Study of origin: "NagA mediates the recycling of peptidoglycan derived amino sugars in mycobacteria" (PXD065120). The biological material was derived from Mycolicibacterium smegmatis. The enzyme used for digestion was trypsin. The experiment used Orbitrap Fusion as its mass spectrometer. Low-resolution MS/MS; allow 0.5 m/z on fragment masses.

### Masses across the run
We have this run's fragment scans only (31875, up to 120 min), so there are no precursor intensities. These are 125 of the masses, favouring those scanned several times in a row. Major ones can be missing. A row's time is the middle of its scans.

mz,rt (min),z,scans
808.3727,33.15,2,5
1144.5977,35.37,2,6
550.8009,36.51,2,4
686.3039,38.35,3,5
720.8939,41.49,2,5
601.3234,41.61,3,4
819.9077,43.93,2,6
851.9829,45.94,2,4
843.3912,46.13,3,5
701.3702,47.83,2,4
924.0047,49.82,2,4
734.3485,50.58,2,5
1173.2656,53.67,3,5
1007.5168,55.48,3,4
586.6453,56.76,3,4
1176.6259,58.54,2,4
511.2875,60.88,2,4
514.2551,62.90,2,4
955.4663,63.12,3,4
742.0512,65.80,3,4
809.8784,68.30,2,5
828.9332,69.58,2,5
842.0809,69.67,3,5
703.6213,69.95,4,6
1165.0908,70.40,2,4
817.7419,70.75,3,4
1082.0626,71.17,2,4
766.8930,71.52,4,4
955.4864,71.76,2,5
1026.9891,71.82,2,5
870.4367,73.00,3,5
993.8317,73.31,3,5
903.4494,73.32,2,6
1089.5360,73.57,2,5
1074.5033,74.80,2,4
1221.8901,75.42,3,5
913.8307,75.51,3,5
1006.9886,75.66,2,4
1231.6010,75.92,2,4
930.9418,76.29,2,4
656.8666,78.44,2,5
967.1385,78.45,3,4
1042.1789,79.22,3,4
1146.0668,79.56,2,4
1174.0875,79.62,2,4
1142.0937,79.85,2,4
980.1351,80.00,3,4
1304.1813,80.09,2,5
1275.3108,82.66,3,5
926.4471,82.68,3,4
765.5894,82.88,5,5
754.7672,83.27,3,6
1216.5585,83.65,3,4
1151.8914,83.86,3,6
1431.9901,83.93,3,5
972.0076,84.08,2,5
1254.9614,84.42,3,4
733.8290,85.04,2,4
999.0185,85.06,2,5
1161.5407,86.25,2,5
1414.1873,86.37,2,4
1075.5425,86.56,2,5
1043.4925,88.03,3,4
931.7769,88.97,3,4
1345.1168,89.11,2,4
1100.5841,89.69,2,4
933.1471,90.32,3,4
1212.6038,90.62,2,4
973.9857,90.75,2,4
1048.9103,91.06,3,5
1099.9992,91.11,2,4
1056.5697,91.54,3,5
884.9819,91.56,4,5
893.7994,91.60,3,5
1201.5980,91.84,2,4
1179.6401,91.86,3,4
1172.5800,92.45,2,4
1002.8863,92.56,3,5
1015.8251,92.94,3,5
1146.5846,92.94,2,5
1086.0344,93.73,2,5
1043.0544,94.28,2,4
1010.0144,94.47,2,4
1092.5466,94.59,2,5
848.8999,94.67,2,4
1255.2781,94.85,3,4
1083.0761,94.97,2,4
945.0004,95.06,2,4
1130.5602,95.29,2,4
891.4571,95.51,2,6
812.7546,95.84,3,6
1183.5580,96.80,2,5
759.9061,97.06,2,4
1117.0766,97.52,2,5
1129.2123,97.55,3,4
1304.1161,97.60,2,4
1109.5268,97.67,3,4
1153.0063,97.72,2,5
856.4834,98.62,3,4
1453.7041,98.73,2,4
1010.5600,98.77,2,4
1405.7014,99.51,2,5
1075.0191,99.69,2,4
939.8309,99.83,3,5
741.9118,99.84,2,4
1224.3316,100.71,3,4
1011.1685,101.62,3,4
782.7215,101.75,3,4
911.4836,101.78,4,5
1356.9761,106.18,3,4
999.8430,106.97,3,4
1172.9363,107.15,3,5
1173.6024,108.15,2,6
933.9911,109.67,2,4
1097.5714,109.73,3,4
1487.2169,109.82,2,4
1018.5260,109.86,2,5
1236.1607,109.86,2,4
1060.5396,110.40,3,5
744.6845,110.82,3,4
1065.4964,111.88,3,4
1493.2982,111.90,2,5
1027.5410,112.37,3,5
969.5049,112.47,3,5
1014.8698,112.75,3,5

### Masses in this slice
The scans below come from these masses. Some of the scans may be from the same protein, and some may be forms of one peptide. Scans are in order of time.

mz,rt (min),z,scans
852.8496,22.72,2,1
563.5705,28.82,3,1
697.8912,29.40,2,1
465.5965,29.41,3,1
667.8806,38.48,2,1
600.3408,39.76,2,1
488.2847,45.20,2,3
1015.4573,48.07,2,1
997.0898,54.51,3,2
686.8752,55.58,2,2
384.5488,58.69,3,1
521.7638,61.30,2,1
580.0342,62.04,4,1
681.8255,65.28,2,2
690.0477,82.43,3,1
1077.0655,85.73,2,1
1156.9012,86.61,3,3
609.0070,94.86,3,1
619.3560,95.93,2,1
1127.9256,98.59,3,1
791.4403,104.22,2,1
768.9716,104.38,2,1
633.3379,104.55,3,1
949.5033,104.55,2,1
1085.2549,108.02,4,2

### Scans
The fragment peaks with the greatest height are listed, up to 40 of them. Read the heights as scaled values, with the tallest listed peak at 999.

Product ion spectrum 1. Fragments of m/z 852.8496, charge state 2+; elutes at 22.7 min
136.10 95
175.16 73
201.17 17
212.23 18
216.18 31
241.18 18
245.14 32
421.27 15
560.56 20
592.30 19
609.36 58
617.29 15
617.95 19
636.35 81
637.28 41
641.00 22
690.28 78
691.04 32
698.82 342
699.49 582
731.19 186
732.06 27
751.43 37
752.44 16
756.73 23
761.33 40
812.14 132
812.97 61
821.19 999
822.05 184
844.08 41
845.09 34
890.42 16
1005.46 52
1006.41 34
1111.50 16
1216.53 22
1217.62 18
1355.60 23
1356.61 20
Annotated peaks: y1 at 175.16, y11++ at 731.19, b2 at 245.14, b7 at 890.42, b8 at 1005.46, a11 at 1355.60, parent-H2O++ at 844.08, immonium Y at 136.10, b8 isotope at 1006.41
Putative IDs:
- EDYPNRDDTNYM[Oxidation]R, very likely
Source protein: Succinate dehydrogenase flavoprotein subunit (sdhA, I7FYK4)

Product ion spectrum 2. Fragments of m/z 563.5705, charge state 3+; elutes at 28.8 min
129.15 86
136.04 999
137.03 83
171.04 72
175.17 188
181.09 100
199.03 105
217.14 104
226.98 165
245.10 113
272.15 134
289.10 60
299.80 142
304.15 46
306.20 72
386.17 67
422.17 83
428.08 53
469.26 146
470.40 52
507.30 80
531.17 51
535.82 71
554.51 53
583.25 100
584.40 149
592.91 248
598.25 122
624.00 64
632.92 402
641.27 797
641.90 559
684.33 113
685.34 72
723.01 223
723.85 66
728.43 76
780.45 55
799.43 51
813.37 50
Relative to scan 1, the neutral mass is about 15.99 Da lighter. Recurring here: that scan's b2 and y1. Moved by the same mass, divided by the ion's charge: scan 1's y11++ to 723.01.
Annotated peaks: y1 at 175.17, y2 at 306.20, y3 at 469.26, y4 at 583.25, y5 at 684.33, y6 at 799.43, y8++ at 535.82, y9++ at 592.91, y10++ at 641.27, y11++ at 723.01, y12++ at 780.45, b2 at 245.10, y2-NH3 at 289.10, a2 at 217.14, immonium Y at 136.04, y3 isotope at 470.40
Putative IDs:
- EDYPNRDDTNYMR, near certain
Source protein: Succinate dehydrogenase flavoprotein subunit (sdhA, I7FYK4)

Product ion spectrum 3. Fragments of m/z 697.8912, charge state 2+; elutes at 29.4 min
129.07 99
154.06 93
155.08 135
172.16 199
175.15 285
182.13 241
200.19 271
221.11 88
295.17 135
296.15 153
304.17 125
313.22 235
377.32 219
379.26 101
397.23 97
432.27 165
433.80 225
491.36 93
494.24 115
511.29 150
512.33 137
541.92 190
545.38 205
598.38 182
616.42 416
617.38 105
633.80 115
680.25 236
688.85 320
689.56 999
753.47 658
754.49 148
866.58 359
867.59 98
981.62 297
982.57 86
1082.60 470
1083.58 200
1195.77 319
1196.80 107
Annotated peaks: y1 at 175.15, y2 at 304.17, y3 at 432.27, y4 at 545.38, y5 at 616.42, y6 at 753.47, y6++ at 377.32, y7 at 866.58, y7++ at 433.80, y8 at 981.62, y8++ at 491.36, y9 at 1082.60, y9++ at 541.92, y10 at 1195.77, y11++ at 633.80, b2 at 200.19, b3 at 313.22, b2-H2O at 182.13, b3-H2O at 295.17, b3-NH3 at 296.15, b4-NH3 at 397.23, b5-H2O at 511.29, a2 at 172.16, y5-H2O or y10++ at 598.38, parent-H2O++ at 688.85, y5 isotope at 617.38, y6 isotope at 754.49, y7 isotope at 867.59, y8 isotope at 982.57, y9 isotope at 1083.58, y10 isotope at 1196.80
Putative IDs:
- QALTDIHALKER, near certain
Source protein: Succinate dehydrogenase flavoprotein subunit (sdhA, I7FYK4)

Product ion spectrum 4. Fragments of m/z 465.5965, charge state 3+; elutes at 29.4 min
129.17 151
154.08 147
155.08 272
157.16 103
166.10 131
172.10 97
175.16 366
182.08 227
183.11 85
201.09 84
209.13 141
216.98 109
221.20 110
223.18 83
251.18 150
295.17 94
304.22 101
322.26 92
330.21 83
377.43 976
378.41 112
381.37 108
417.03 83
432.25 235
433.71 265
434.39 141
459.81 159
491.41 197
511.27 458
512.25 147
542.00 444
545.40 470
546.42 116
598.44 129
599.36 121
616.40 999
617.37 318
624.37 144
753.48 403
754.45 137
The same neutral mass as scan 3, at another charge and at about the same time. Shared peaks include that scan's y3, y4, y5, y6, y6++, y7++, y8++ and y9++.
Annotated peaks: y1 at 175.16, y2 at 304.22, y3 at 432.25, y4 at 545.40, y5 at 616.40, y6 at 753.48, y6++ at 377.43, y7++ at 433.71, y8++ at 491.41, y9++ at 542.00, b2-H2O at 182.08, b3-H2O at 295.17, b5-H2O at 511.27, b6-H2O at 624.37, b7-H2O++ at 381.37, a2 at 172.10, y1-H2O or b3++ at 157.16, y10++ or y5-H2O at 598.44, parent-H2O+++ at 459.81, y5 isotope at 617.37, y6 isotope at 754.45
Putative IDs:
- QALTDIHALKER, near certain
Source protein: Succinate dehydrogenase flavoprotein subunit (sdhA, I7FYK4)

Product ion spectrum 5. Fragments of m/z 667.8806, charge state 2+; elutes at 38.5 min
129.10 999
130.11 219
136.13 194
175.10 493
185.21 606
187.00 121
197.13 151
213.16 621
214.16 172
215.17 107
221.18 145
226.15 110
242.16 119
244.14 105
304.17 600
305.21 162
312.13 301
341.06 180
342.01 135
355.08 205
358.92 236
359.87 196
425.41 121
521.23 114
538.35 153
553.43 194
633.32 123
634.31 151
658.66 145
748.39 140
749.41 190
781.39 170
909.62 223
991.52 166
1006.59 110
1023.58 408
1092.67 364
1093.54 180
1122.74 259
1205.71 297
Annotated peaks: y1 at 175.10, y2 at 312.13, y3 at 425.41, y4 at 538.35, y6 at 781.39, y7 at 909.62, y9 at 1122.74, b2 at 213.16, y4-NH3 at 521.23, b9-NH3 at 1006.59, a2 at 185.21, y8 or b9 at 1023.58
Putative IDs:
- VLVNQNELLHR, near certain
Source protein: D-alanyl-D-alanine carboxypeptidase (MSMEG_2433, A0QV35)

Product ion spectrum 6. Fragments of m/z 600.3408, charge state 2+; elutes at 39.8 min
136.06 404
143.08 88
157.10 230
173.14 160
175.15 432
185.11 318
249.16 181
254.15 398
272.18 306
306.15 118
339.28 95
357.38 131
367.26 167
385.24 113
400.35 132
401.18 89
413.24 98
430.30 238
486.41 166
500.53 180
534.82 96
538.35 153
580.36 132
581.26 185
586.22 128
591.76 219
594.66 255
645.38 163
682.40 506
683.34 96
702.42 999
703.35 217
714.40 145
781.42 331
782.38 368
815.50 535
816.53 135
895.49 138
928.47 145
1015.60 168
Annotated peaks: y1 at 175.15, y4 at 430.30, y6 at 645.38, y7 at 702.42, y8 at 815.50, y9 at 928.47, y10 at 1015.60, b2 at 185.11, b3 at 272.18, b4 at 385.24, y4-NH3 at 413.24, b3-H2O at 254.15, b4-H2O at 367.26, a4 at 357.38, y1-H2O or a2 at 157.10, y7 isotope at 703.35, y8 isotope at 816.53
Putative IDs:
- LASLIGSQPSAR, near certain
Source protein: beta-N-acetylhexosaminidase (MSMEG_0361, A0QPD6)

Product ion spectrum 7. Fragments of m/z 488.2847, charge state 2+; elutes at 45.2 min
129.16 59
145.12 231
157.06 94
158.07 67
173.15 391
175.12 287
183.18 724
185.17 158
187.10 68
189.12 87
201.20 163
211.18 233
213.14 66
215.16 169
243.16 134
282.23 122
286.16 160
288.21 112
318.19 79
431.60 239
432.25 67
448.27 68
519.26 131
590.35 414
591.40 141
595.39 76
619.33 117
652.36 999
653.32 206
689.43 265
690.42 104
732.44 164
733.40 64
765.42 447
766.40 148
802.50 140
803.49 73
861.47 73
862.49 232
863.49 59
Annotated peaks: y1 at 175.12, y5 at 595.39, y6 at 652.36, y7 at 765.42, y8 at 862.49, b2 at 211.18, y1-H2O at 157.06, a2 at 183.18, y6 isotope at 653.32, y7 isotope at 766.40, y8 isotope at 863.49
Putative IDs:
- IPIGGIYSR, near certain
Source protein: ESX-1 secretion system protein EccA1 (eccA1, A0QNI9)

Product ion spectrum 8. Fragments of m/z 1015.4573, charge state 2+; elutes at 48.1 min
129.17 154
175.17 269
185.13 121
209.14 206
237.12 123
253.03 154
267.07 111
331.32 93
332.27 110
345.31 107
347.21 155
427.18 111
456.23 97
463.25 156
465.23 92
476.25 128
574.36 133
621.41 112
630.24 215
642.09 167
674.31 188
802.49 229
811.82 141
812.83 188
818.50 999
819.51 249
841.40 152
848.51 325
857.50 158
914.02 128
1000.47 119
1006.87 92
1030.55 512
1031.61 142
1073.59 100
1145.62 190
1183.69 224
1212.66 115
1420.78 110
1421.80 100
Annotated peaks: y1 at 175.17, y4 at 476.25, y8 at 818.50, y10 at 1030.55, y11 at 1145.62, y12++ at 642.09, b8 at 1000.47, b10 at 1212.66, a2 at 267.07, a7 at 857.50, y8 isotope at 819.51, y10 isotope at 1031.61
Putative IDs:
- MYDQPIHDPDPSASPGFR, very likely
Source protein: HpcH/HpaI aldolase/citrate lyase family protein, putative (MSMEG_2667, A0QVR7)

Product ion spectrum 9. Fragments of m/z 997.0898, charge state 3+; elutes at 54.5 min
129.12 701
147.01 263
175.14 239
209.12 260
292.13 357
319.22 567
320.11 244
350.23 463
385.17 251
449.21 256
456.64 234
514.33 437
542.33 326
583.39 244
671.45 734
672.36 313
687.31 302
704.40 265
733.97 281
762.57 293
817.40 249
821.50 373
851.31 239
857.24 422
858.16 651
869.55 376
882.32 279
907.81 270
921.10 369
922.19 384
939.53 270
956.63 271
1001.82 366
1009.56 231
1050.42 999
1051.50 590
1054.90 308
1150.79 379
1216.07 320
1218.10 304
Annotated peaks: y2 at 319.22, y4 at 583.39, y7 at 882.32, y9 at 1050.42, y16++ at 922.19, b3 at 292.13, b5 at 542.33, b6 at 671.45, b7++ at 385.17, b8++ at 449.21, b16++ at 921.10, b19++ at 1054.90, y17-H2O++ at 956.63, b6 isotope at 672.36, y9 isotope at 1051.50
Putative IDs:
- AYGIHEPEYSNDDPDHVPAPSDTYHY, very likely
Source protein: HpcH/HpaI aldolase/citrate lyase family protein, putative (MSMEG_2667, A0QVR7)

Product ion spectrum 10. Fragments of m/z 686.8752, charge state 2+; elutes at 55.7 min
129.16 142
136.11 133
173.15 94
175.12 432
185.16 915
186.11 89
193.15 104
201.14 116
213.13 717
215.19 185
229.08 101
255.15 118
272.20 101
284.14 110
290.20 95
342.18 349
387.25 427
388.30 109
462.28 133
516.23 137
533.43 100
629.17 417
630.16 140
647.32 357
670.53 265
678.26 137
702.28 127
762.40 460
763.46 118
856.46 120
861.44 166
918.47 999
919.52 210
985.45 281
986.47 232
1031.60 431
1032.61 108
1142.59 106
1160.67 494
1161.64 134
Annotated peaks: y1 at 175.12, y4 at 462.28, y5 at 533.43, y6 at 647.32, y7 at 762.40, y8 at 861.44, y9 at 918.47, y10 at 1031.60, y11 at 1160.67, b2 at 213.13, b3 at 342.18, y11-H2O at 1142.59, a2 at 185.16, y10++ or y5-NH3 at 516.23, y7 isotope at 763.46, y9 isotope at 919.52, y10 isotope at 1032.61, y11 isotope at 1161.64
Putative IDs:
- LVELGVDNASISR, near certain
Source protein: DHH family protein (MSMEG_2630, A0QVM9)

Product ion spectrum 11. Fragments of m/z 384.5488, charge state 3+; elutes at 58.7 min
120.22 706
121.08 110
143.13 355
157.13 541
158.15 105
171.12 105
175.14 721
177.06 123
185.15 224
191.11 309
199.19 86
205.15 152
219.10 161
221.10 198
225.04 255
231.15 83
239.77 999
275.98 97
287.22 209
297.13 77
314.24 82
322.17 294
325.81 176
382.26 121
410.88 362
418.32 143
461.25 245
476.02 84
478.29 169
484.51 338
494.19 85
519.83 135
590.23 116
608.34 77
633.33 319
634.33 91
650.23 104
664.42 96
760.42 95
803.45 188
Annotated peaks: y1 at 175.14, y3 at 478.29, y3++ at 239.77, y4++ at 297.13, y5 at 650.23, y5++ at 325.81, y6++ at 382.26, y7++ at 410.88, y8++ at 484.51, y9++ at 519.83, b2 at 185.15, y3-NH3 at 461.25, a2 or y1-H2O at 157.13, b3-H2O or y2-NH3 at 314.24, b8-H2O or y7-NH3 at 803.45, immonium F at 120.22
Putative IDs:
- LAFGIGDFRR, near certain
Source protein: HpcH/HpaI aldolase/citrate lyase family protein, putative (MSMEG_2667, A0QVR7)

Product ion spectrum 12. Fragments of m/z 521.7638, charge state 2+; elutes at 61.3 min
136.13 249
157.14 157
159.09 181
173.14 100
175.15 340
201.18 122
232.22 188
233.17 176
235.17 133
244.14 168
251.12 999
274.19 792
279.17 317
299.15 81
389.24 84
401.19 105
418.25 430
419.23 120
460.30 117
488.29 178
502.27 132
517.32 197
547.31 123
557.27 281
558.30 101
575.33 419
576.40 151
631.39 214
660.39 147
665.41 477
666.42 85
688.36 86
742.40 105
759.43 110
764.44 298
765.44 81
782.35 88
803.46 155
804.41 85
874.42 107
Annotated peaks: y1 at 175.15, y2 at 274.19, y3 at 389.24, y4 at 502.27, y5 at 665.41, y6 at 764.44, b2 at 279.17, y1-H2O at 157.14, a2 at 251.12, immonium Y at 136.13, y5 isotope at 666.42, y6 isotope at 765.44
Putative IDs:
- DYVYIDVR, near certain
Source protein: Succinate dehydrogenase flavoprotein subunit (sdhA, I7FYK4)

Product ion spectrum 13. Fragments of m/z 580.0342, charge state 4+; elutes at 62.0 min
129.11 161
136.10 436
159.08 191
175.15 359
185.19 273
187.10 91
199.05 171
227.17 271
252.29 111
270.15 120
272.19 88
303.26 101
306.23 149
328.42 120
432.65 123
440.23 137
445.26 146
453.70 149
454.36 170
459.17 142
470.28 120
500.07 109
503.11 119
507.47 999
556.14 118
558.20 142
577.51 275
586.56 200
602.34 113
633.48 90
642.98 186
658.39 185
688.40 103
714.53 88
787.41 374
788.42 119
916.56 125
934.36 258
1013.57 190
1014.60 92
Annotated peaks: y1 at 175.15, y2 at 303.26, y3 at 440.23, y5 at 658.39, y6 at 787.41, y7 at 916.56, y8 at 1013.57, y8++ at 507.47, y9++ at 558.20, y10++ at 586.56, y11++ at 642.98, b7 at 934.36, b10++ at 602.34, immonium Y at 136.10, immonium W at 159.08, y6 isotope at 788.42, y8 isotope at 1014.60
Putative IDs:
- YADHWNFVLGTPEEFAHKR, near certain
Source protein: Luciferase-like protein (MSMEI_3215, I7FLS4)

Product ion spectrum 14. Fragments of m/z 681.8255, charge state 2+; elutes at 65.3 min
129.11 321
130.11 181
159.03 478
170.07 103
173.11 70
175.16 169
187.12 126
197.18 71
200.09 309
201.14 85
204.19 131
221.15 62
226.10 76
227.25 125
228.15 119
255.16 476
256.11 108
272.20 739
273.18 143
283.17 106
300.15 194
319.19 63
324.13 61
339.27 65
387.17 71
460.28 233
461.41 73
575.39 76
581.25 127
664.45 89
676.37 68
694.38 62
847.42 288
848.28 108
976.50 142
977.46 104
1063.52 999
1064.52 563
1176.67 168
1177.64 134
Annotated peaks: y1 at 175.16, y3 at 460.28, y4 at 575.39, y5 at 676.37, y7 at 847.42, y8 at 976.50, y9 at 1063.52, y10 at 1176.67, b2 at 300.15, b3 at 387.17, b2-NH3 at 283.17, a2 at 272.20, y3 isotope at 461.41, y7 isotope at 848.28, y8 isotope at 977.46, y9 isotope at 1064.52, y10 isotope at 1177.64
Putative IDs:
- WLSEGNTDWVR, near certain
Source protein: HpcH/HpaI aldolase/citrate lyase family protein, putative (MSMEG_2667, A0QVR7)

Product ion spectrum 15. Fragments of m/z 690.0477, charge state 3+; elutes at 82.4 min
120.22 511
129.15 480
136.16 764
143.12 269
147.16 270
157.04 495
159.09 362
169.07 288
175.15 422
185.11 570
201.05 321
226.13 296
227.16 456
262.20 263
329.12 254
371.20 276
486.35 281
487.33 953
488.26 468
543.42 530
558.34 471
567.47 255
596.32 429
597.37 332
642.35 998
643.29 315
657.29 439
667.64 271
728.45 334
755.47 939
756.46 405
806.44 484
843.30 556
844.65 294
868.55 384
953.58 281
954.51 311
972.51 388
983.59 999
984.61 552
Annotated peaks: y1 at 147.16, y2 at 262.20, y4 at 487.33, y5 at 558.34, y6++ at 329.12, y7 at 728.45, y9 at 972.51, y10++ at 543.42, b6 at 642.35, b7 at 755.47, b8 at 868.55, b9 at 983.59, y1-H2O at 129.15, b2-H2O at 226.13, b2-NH3 at 227.16, y12++ or y6 at 657.29, b6 isotope at 643.29, b7 isotope at 756.46, b9 isotope at 984.61
Putative IDs:
- SRADIVILDIEDAVAPKDK, near certain
Source protein: HpcH/HpaI aldolase/citrate lyase family protein, putative (MSMEG_2667, A0QVR7)

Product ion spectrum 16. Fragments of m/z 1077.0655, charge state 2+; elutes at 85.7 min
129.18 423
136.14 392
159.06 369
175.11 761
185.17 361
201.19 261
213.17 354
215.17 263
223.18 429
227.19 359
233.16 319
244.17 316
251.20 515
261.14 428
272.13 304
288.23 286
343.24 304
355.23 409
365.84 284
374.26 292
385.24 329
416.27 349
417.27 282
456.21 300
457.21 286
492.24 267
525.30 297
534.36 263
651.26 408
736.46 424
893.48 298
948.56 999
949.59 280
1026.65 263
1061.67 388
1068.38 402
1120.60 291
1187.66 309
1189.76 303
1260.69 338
Annotated peaks: y1 at 175.11, y6 at 736.46, y8 at 948.56, y9 at 1061.67, y10 at 1189.76, y11 at 1260.69, b2 at 251.20, b6 at 651.26, b8 at 893.48, b2-H2O at 233.16, b5-H2O at 534.36, b11-H2O at 1187.66, a2 at 223.18, parent-H2O++ at 1068.38, y8 isotope at 949.59
Putative IDs:
- HLGEDVLEAKLPDITEFAR, very likely
Source protein: Succinate dehydrogenase flavoprotein subunit (sdhA, I7FYK4)

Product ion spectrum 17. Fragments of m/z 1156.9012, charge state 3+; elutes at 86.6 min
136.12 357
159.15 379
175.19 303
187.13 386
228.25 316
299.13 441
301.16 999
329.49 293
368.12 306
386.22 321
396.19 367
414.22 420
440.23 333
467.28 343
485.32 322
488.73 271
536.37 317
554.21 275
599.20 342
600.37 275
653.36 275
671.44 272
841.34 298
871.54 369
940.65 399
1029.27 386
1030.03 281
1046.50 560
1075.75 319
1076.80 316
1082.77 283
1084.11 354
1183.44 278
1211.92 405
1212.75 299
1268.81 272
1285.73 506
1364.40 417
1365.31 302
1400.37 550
Annotated peaks: y1 at 175.19, y6++ at 329.49, y8 at 871.54, y17++ at 841.34, y21++ at 1029.27, y25++ at 1183.44, y26++ at 1211.92, y29++ at 1364.40, b2 at 187.13, b3 at 301.16, b4 at 414.22, b5 at 485.32, b7 at 671.44, b24++ at 1084.11, y2-H2O at 228.25, b5-H2O at 467.28, b6-H2O at 554.21, b7-H2O at 653.36, a2 at 159.15, immonium Y at 136.12
Putative IDs:
- SVNLASVASAFGGGGHPHAAGYSATGSADDVVQALAR, very likely
Source protein: DHH family protein (MSMEG_2630, A0QVM9)

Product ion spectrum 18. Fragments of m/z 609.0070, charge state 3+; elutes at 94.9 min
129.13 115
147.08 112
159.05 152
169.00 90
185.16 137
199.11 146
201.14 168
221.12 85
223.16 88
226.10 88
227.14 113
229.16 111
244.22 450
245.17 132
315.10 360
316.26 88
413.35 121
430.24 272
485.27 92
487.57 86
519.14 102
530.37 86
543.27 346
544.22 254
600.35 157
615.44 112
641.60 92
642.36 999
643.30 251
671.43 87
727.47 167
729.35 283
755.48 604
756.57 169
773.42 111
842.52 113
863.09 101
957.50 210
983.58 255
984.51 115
Compared with scan 15, the neutral mass is about 243.12 Da lighter. Shared peaks include scan 15's b6, b7, b9 and y1. Shifted by that mass: that scan's y4 to 244.22 (y2 here), y7 to 485.27 (y5 here), y9 to 729.35 (y7 here).
Annotated peaks: y1 at 147.08, y2 at 244.22, y5 at 485.27, y6 at 600.35, y7 at 729.35, y8 at 842.52, y9 at 957.50, b4 at 430.24, b5 at 543.27, b6 at 642.36, b7 at 755.48, b9 at 983.58, y1-H2O at 129.13, a7 at 727.47, b2-H2O or y2-H2O at 226.10, b2-NH3 or y2-NH3 at 227.14, b3 or y3 at 315.10, b6 isotope at 643.30, b7 isotope at 756.57, b9 isotope at 984.51
Putative IDs:
- SRADIVILDIEDAVAPK, near certain
Source protein: HpcH/HpaI aldolase/citrate lyase family protein, putative (MSMEG_2667, A0QVR7)

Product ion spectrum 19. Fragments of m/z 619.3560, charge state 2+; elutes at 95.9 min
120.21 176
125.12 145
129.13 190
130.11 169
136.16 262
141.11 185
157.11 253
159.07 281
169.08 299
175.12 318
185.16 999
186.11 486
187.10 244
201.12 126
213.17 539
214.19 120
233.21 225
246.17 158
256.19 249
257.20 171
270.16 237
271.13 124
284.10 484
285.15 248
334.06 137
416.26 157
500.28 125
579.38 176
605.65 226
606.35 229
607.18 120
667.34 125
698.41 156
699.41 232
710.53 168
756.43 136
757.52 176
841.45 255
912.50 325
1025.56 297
Annotated peaks: y2 at 246.17, y4 at 416.26, y5 at 579.38, y6 at 710.53, y7 at 841.45, y8 at 912.50, y9 at 1025.56, b2 at 213.17, y1-H2O at 129.13, a2 at 185.16, immonium Y at 136.16
Putative IDs:
- LVIAMMYGLVK, near certain
Source protein: D-alanyl-D-alanine carboxypeptidase (MSMEG_2433, A0QV35)

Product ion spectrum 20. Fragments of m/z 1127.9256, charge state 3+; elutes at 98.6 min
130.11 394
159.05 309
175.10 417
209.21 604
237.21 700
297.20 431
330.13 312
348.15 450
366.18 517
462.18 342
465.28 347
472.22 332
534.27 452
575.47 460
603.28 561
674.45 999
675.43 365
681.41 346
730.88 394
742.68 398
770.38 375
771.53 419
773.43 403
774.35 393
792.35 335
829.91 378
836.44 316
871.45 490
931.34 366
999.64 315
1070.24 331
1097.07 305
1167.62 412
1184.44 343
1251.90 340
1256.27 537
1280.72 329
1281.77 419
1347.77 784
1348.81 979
Annotated peaks: y1 at 175.10, y5 at 603.28, y6 at 674.45, y7 at 773.43, y9 at 999.64, y13 at 1347.77, y24++ at 1256.27, b2 at 237.21, b3 at 366.18, b4 at 465.28, b7 at 770.38, b8 at 871.45, b11 at 1167.62, b12 at 1280.72, b31+++ at 1070.24, b3-H2O at 348.15, b5-H2O at 534.27, a2 at 209.21, y6 isotope at 675.43
Putative IDs:
- HVEVSFATPAQLPESLQSLPGGHLLVAPEAMR, very likely
Source protein: DHH family protein (MSMEG_2630, A0QVM9)

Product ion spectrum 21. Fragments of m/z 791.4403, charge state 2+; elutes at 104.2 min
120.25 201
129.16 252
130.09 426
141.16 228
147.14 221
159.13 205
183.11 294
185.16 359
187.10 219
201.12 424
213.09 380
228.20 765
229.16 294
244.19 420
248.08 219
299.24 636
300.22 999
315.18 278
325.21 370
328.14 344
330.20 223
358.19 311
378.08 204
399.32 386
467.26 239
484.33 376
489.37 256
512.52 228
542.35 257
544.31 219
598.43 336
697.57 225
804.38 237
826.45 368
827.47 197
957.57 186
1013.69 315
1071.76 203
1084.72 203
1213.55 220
Against scan 18, the neutral mass is about 243.13 Da lighter. The peaks in common include that scan's y1, y2 and y9. Moved by the same mass: that scan's b4 to 187.10 (b2 here), b5 to 300.22 (b3 here), b6 to 399.32 (b4 here), b7 to 512.52 (b5 here).
Annotated peaks: y1 at 147.14, y2 at 244.19, y3 at 315.18, y9 at 957.57, b2 at 187.10, b3 at 300.22, b4 at 399.32, b5 at 512.52, y1-H2O at 129.16, y5-H2O at 467.26, a2 at 159.13, a5 at 484.33
Putative IDs:
- ADIVILDIEDAVAPK, near certain
Source protein: HpcH/HpaI aldolase/citrate lyase family protein, putative (MSMEG_2667, A0QVR7)

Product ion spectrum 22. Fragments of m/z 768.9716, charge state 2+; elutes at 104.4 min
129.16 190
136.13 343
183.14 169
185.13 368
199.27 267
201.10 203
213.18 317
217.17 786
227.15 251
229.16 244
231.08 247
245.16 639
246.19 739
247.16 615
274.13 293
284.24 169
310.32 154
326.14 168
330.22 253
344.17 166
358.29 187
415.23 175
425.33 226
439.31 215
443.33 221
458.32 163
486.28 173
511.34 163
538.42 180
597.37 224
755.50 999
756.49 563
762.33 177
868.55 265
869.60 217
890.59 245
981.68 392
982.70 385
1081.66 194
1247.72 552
Annotated peaks: y2 at 246.19, y7 at 755.50, y8 at 868.55, y9 at 981.68, b2 at 227.15, y2-NH3 at 229.16, y5-H2O at 511.34, b3-H2O at 310.32, b4-H2O at 439.31, b5-H2O at 538.42, a2 at 199.27, y7 isotope at 756.49
Putative IDs:
- LLTEVLIPELVAAR, very likely
Source protein: Glutamine--fructose-6-phosphate aminotransferase [isomerizing] (MSMEI_5185, I7GF67)

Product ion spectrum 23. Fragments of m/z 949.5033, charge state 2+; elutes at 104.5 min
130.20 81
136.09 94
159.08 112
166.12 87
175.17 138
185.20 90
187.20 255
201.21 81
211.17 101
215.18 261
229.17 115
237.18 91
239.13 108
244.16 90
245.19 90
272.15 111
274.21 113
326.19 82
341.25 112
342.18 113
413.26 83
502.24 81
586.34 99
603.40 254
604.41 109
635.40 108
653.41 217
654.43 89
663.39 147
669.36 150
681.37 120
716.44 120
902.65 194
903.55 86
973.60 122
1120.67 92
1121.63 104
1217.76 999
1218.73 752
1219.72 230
Annotated peaks: y1 at 175.17, y5 at 603.40, y6 at 716.44, y7 at 902.65, y8 at 973.60, y9 at 1120.67, y10 at 1217.76, b2 at 215.18, b6 at 681.37, y2-H2O at 244.16, y2-NH3 at 245.19, y5-NH3 at 586.34, b6-H2O at 663.39, a2 at 187.20, a6 at 653.41, immonium W at 159.08, y5 isotope at 604.41, y7 isotope at 903.55, y10 isotope at 1218.73
Putative IDs:
- TLLDTHPFAWLPMLSR, near certain
Source protein: DHH family protein (MSMEG_2630, A0QVM9)

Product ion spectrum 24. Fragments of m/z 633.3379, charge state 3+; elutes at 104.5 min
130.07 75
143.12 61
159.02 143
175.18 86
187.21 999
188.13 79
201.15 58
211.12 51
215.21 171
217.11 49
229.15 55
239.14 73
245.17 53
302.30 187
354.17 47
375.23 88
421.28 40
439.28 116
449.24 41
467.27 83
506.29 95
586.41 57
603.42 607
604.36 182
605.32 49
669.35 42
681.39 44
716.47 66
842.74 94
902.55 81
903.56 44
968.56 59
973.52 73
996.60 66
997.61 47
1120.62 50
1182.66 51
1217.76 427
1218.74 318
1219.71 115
The same neutral mass as scan 23, at another charge and at about the same time. Recurring here: that scan's b6, y1, y5, y6, y7, y8, y9 and y10.
Annotated peaks: y1 at 175.18, y3 at 375.23, y4 at 506.29, y5 at 603.42, y5++ at 302.30, y6 at 716.47, y7 at 902.55, y8 at 973.52, y9 at 1120.62, y10 at 1217.76, y14++ at 842.74, b2 at 215.21, b6 at 681.39, b9 at 996.60, b10 at 1182.66, y2-NH3 at 245.17, y5-NH3 at 586.41, a2 at 187.21, immonium W at 159.02, y5 isotope at 604.36, y7 isotope at 903.56, b9 isotope at 997.61, y10 isotope at 1218.74
Putative IDs:
- TLLDTHPFAWLPMLSR, near certain
Source protein: DHH family protein (MSMEG_2630, A0QVM9)

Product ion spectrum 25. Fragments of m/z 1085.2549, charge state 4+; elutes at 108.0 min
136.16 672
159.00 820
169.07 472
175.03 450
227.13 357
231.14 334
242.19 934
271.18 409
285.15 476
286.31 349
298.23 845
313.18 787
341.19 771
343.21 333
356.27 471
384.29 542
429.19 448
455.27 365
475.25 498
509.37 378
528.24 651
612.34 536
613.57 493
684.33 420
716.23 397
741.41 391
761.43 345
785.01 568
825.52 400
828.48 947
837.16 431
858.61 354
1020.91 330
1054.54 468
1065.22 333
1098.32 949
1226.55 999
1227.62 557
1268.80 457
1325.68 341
Annotated peaks: y1 at 175.03, y4 at 475.25, y5 at 612.34, y6 at 741.41, y7 at 828.48, y9 at 1054.54, y11 at 1226.55, y12 at 1325.68, y14++ at 785.01, y20++ at 1098.32, b3 at 242.19, b4 at 313.18, b5 at 384.29, b6 at 455.27, b16++ at 837.16, immonium Y at 136.16, immonium W at 159.00, y11 isotope at 1227.62
Putative IDs:
- AGIAAAEYAQNHNFVDMPENPAEMVVGWVGDILSEHGNER, very likely
Source protein: Succinate dehydrogenase flavoprotein subunit (sdhA, I7FYK4)

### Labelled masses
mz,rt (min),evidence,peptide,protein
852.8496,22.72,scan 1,EDYPNRDDTNYM[Oxidation]R,sdhA
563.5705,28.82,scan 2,EDYPNRDDTNYMR,sdhA
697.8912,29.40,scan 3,QALTDIHALKER,sdhA
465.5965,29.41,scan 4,QALTDIHALKER,sdhA
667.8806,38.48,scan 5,VLVNQNELLHR,D-alanyl-D-alanine carboxypeptidase (A0QV35)
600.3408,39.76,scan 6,LASLIGSQPSAR,beta-N-acetylhexosaminidase (A0QPD6)
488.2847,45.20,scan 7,IPIGGIYSR,eccA1
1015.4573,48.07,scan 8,MYDQPIHDPDPSASPGFR,"HpcH/HpaI aldolase/citrate lyase family protein, putative (A0QVR7)"
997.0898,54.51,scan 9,AYGIHEPEYSNDDPDHVPAPSDTYHY,"HpcH/HpaI aldolase/citrate lyase family protein, putative (A0QVR7)"
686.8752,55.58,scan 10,LVELGVDNASISR,DHH family protein (A0QVM9)
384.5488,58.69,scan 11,LAFGIGDFRR,"HpcH/HpaI aldolase/citrate lyase family protein, putative (A0QVR7)"
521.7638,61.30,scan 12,DYVYIDVR,sdhA
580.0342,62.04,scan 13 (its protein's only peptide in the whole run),YADHWNFVLGTPEEFAHKR,Luciferase-like protein (I7FLS4) (rests on one peptide)
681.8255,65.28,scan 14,WLSEGNTDWVR,"HpcH/HpaI aldolase/citrate lyase family protein, putative (A0QVR7)"
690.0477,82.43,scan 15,SRADIVILDIEDAVAPKDK,"HpcH/HpaI aldolase/citrate lyase family protein, putative (A0QVR7)"
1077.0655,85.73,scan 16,HLGEDVLEAKLPDITEFAR,sdhA
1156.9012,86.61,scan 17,SVNLASVASAFGGGGHPHAAGYSATGSADDVVQALAR,DHH family protein (A0QVM9)
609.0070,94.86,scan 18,SRADIVILDIEDAVAPK,"HpcH/HpaI aldolase/citrate lyase family protein, putative (A0QVR7)"
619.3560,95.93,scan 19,LVIAMMYGLVK,D-alanyl-D-alanine carboxypeptidase (A0QV35)
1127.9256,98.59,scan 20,HVEVSFATPAQLPESLQSLPGGHLLVAPEAMR,DHH family protein (A0QVM9)
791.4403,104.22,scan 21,ADIVILDIEDAVAPK,"HpcH/HpaI aldolase/citrate lyase family protein, putative (A0QVR7)"
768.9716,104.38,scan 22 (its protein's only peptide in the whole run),LLTEVLIPELVAAR,Glutamine--fructose-6-phosphate aminotransferase [isomerizing] (I7GF67) (rests on one peptide)
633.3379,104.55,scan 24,TLLDTHPFAWLPMLSR,DHH family protein (A0QVM9)
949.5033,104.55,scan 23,TLLDTHPFAWLPMLSR,DHH family protein (A0QVM9)
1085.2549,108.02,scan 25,AGIAAAEYAQNHNFVDMPENPAEMVVGWVGDILSEHGNER,sdhA

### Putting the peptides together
- Scans 1, 2, 3, 4, 12, 16 and 25: 5 peptides of Succinate dehydrogenase flavoprotein subunit (sdhA, I7FYK4). These scans cover residues 309-335, 411-450, 477-488 and 538-550 of its 584 residues.
- Scans 5 and 19: 2 peptides of D-alanyl-D-alanine carboxypeptidase (MSMEG_2433, A0QV35). These scans cover residues 217-227 and 257-267 of its 296 residues.
- Scans 8, 9, 11, 14, 15, 18 and 21: 7 peptides of HpcH/HpaI aldolase/citrate lyase family protein, putative (MSMEG_2667, A0QVR7). These scans cover residues 1-18, 44-62, 72-82, 154-163 and 281-306 of its 306 residues.
- Scans 10, 17, 20, 23 and 24: 4 peptides of DHH family protein (MSMEG_2630, A0QVM9). These scans cover residues 69-100, 203-231 and 301-337 of its 340 residues.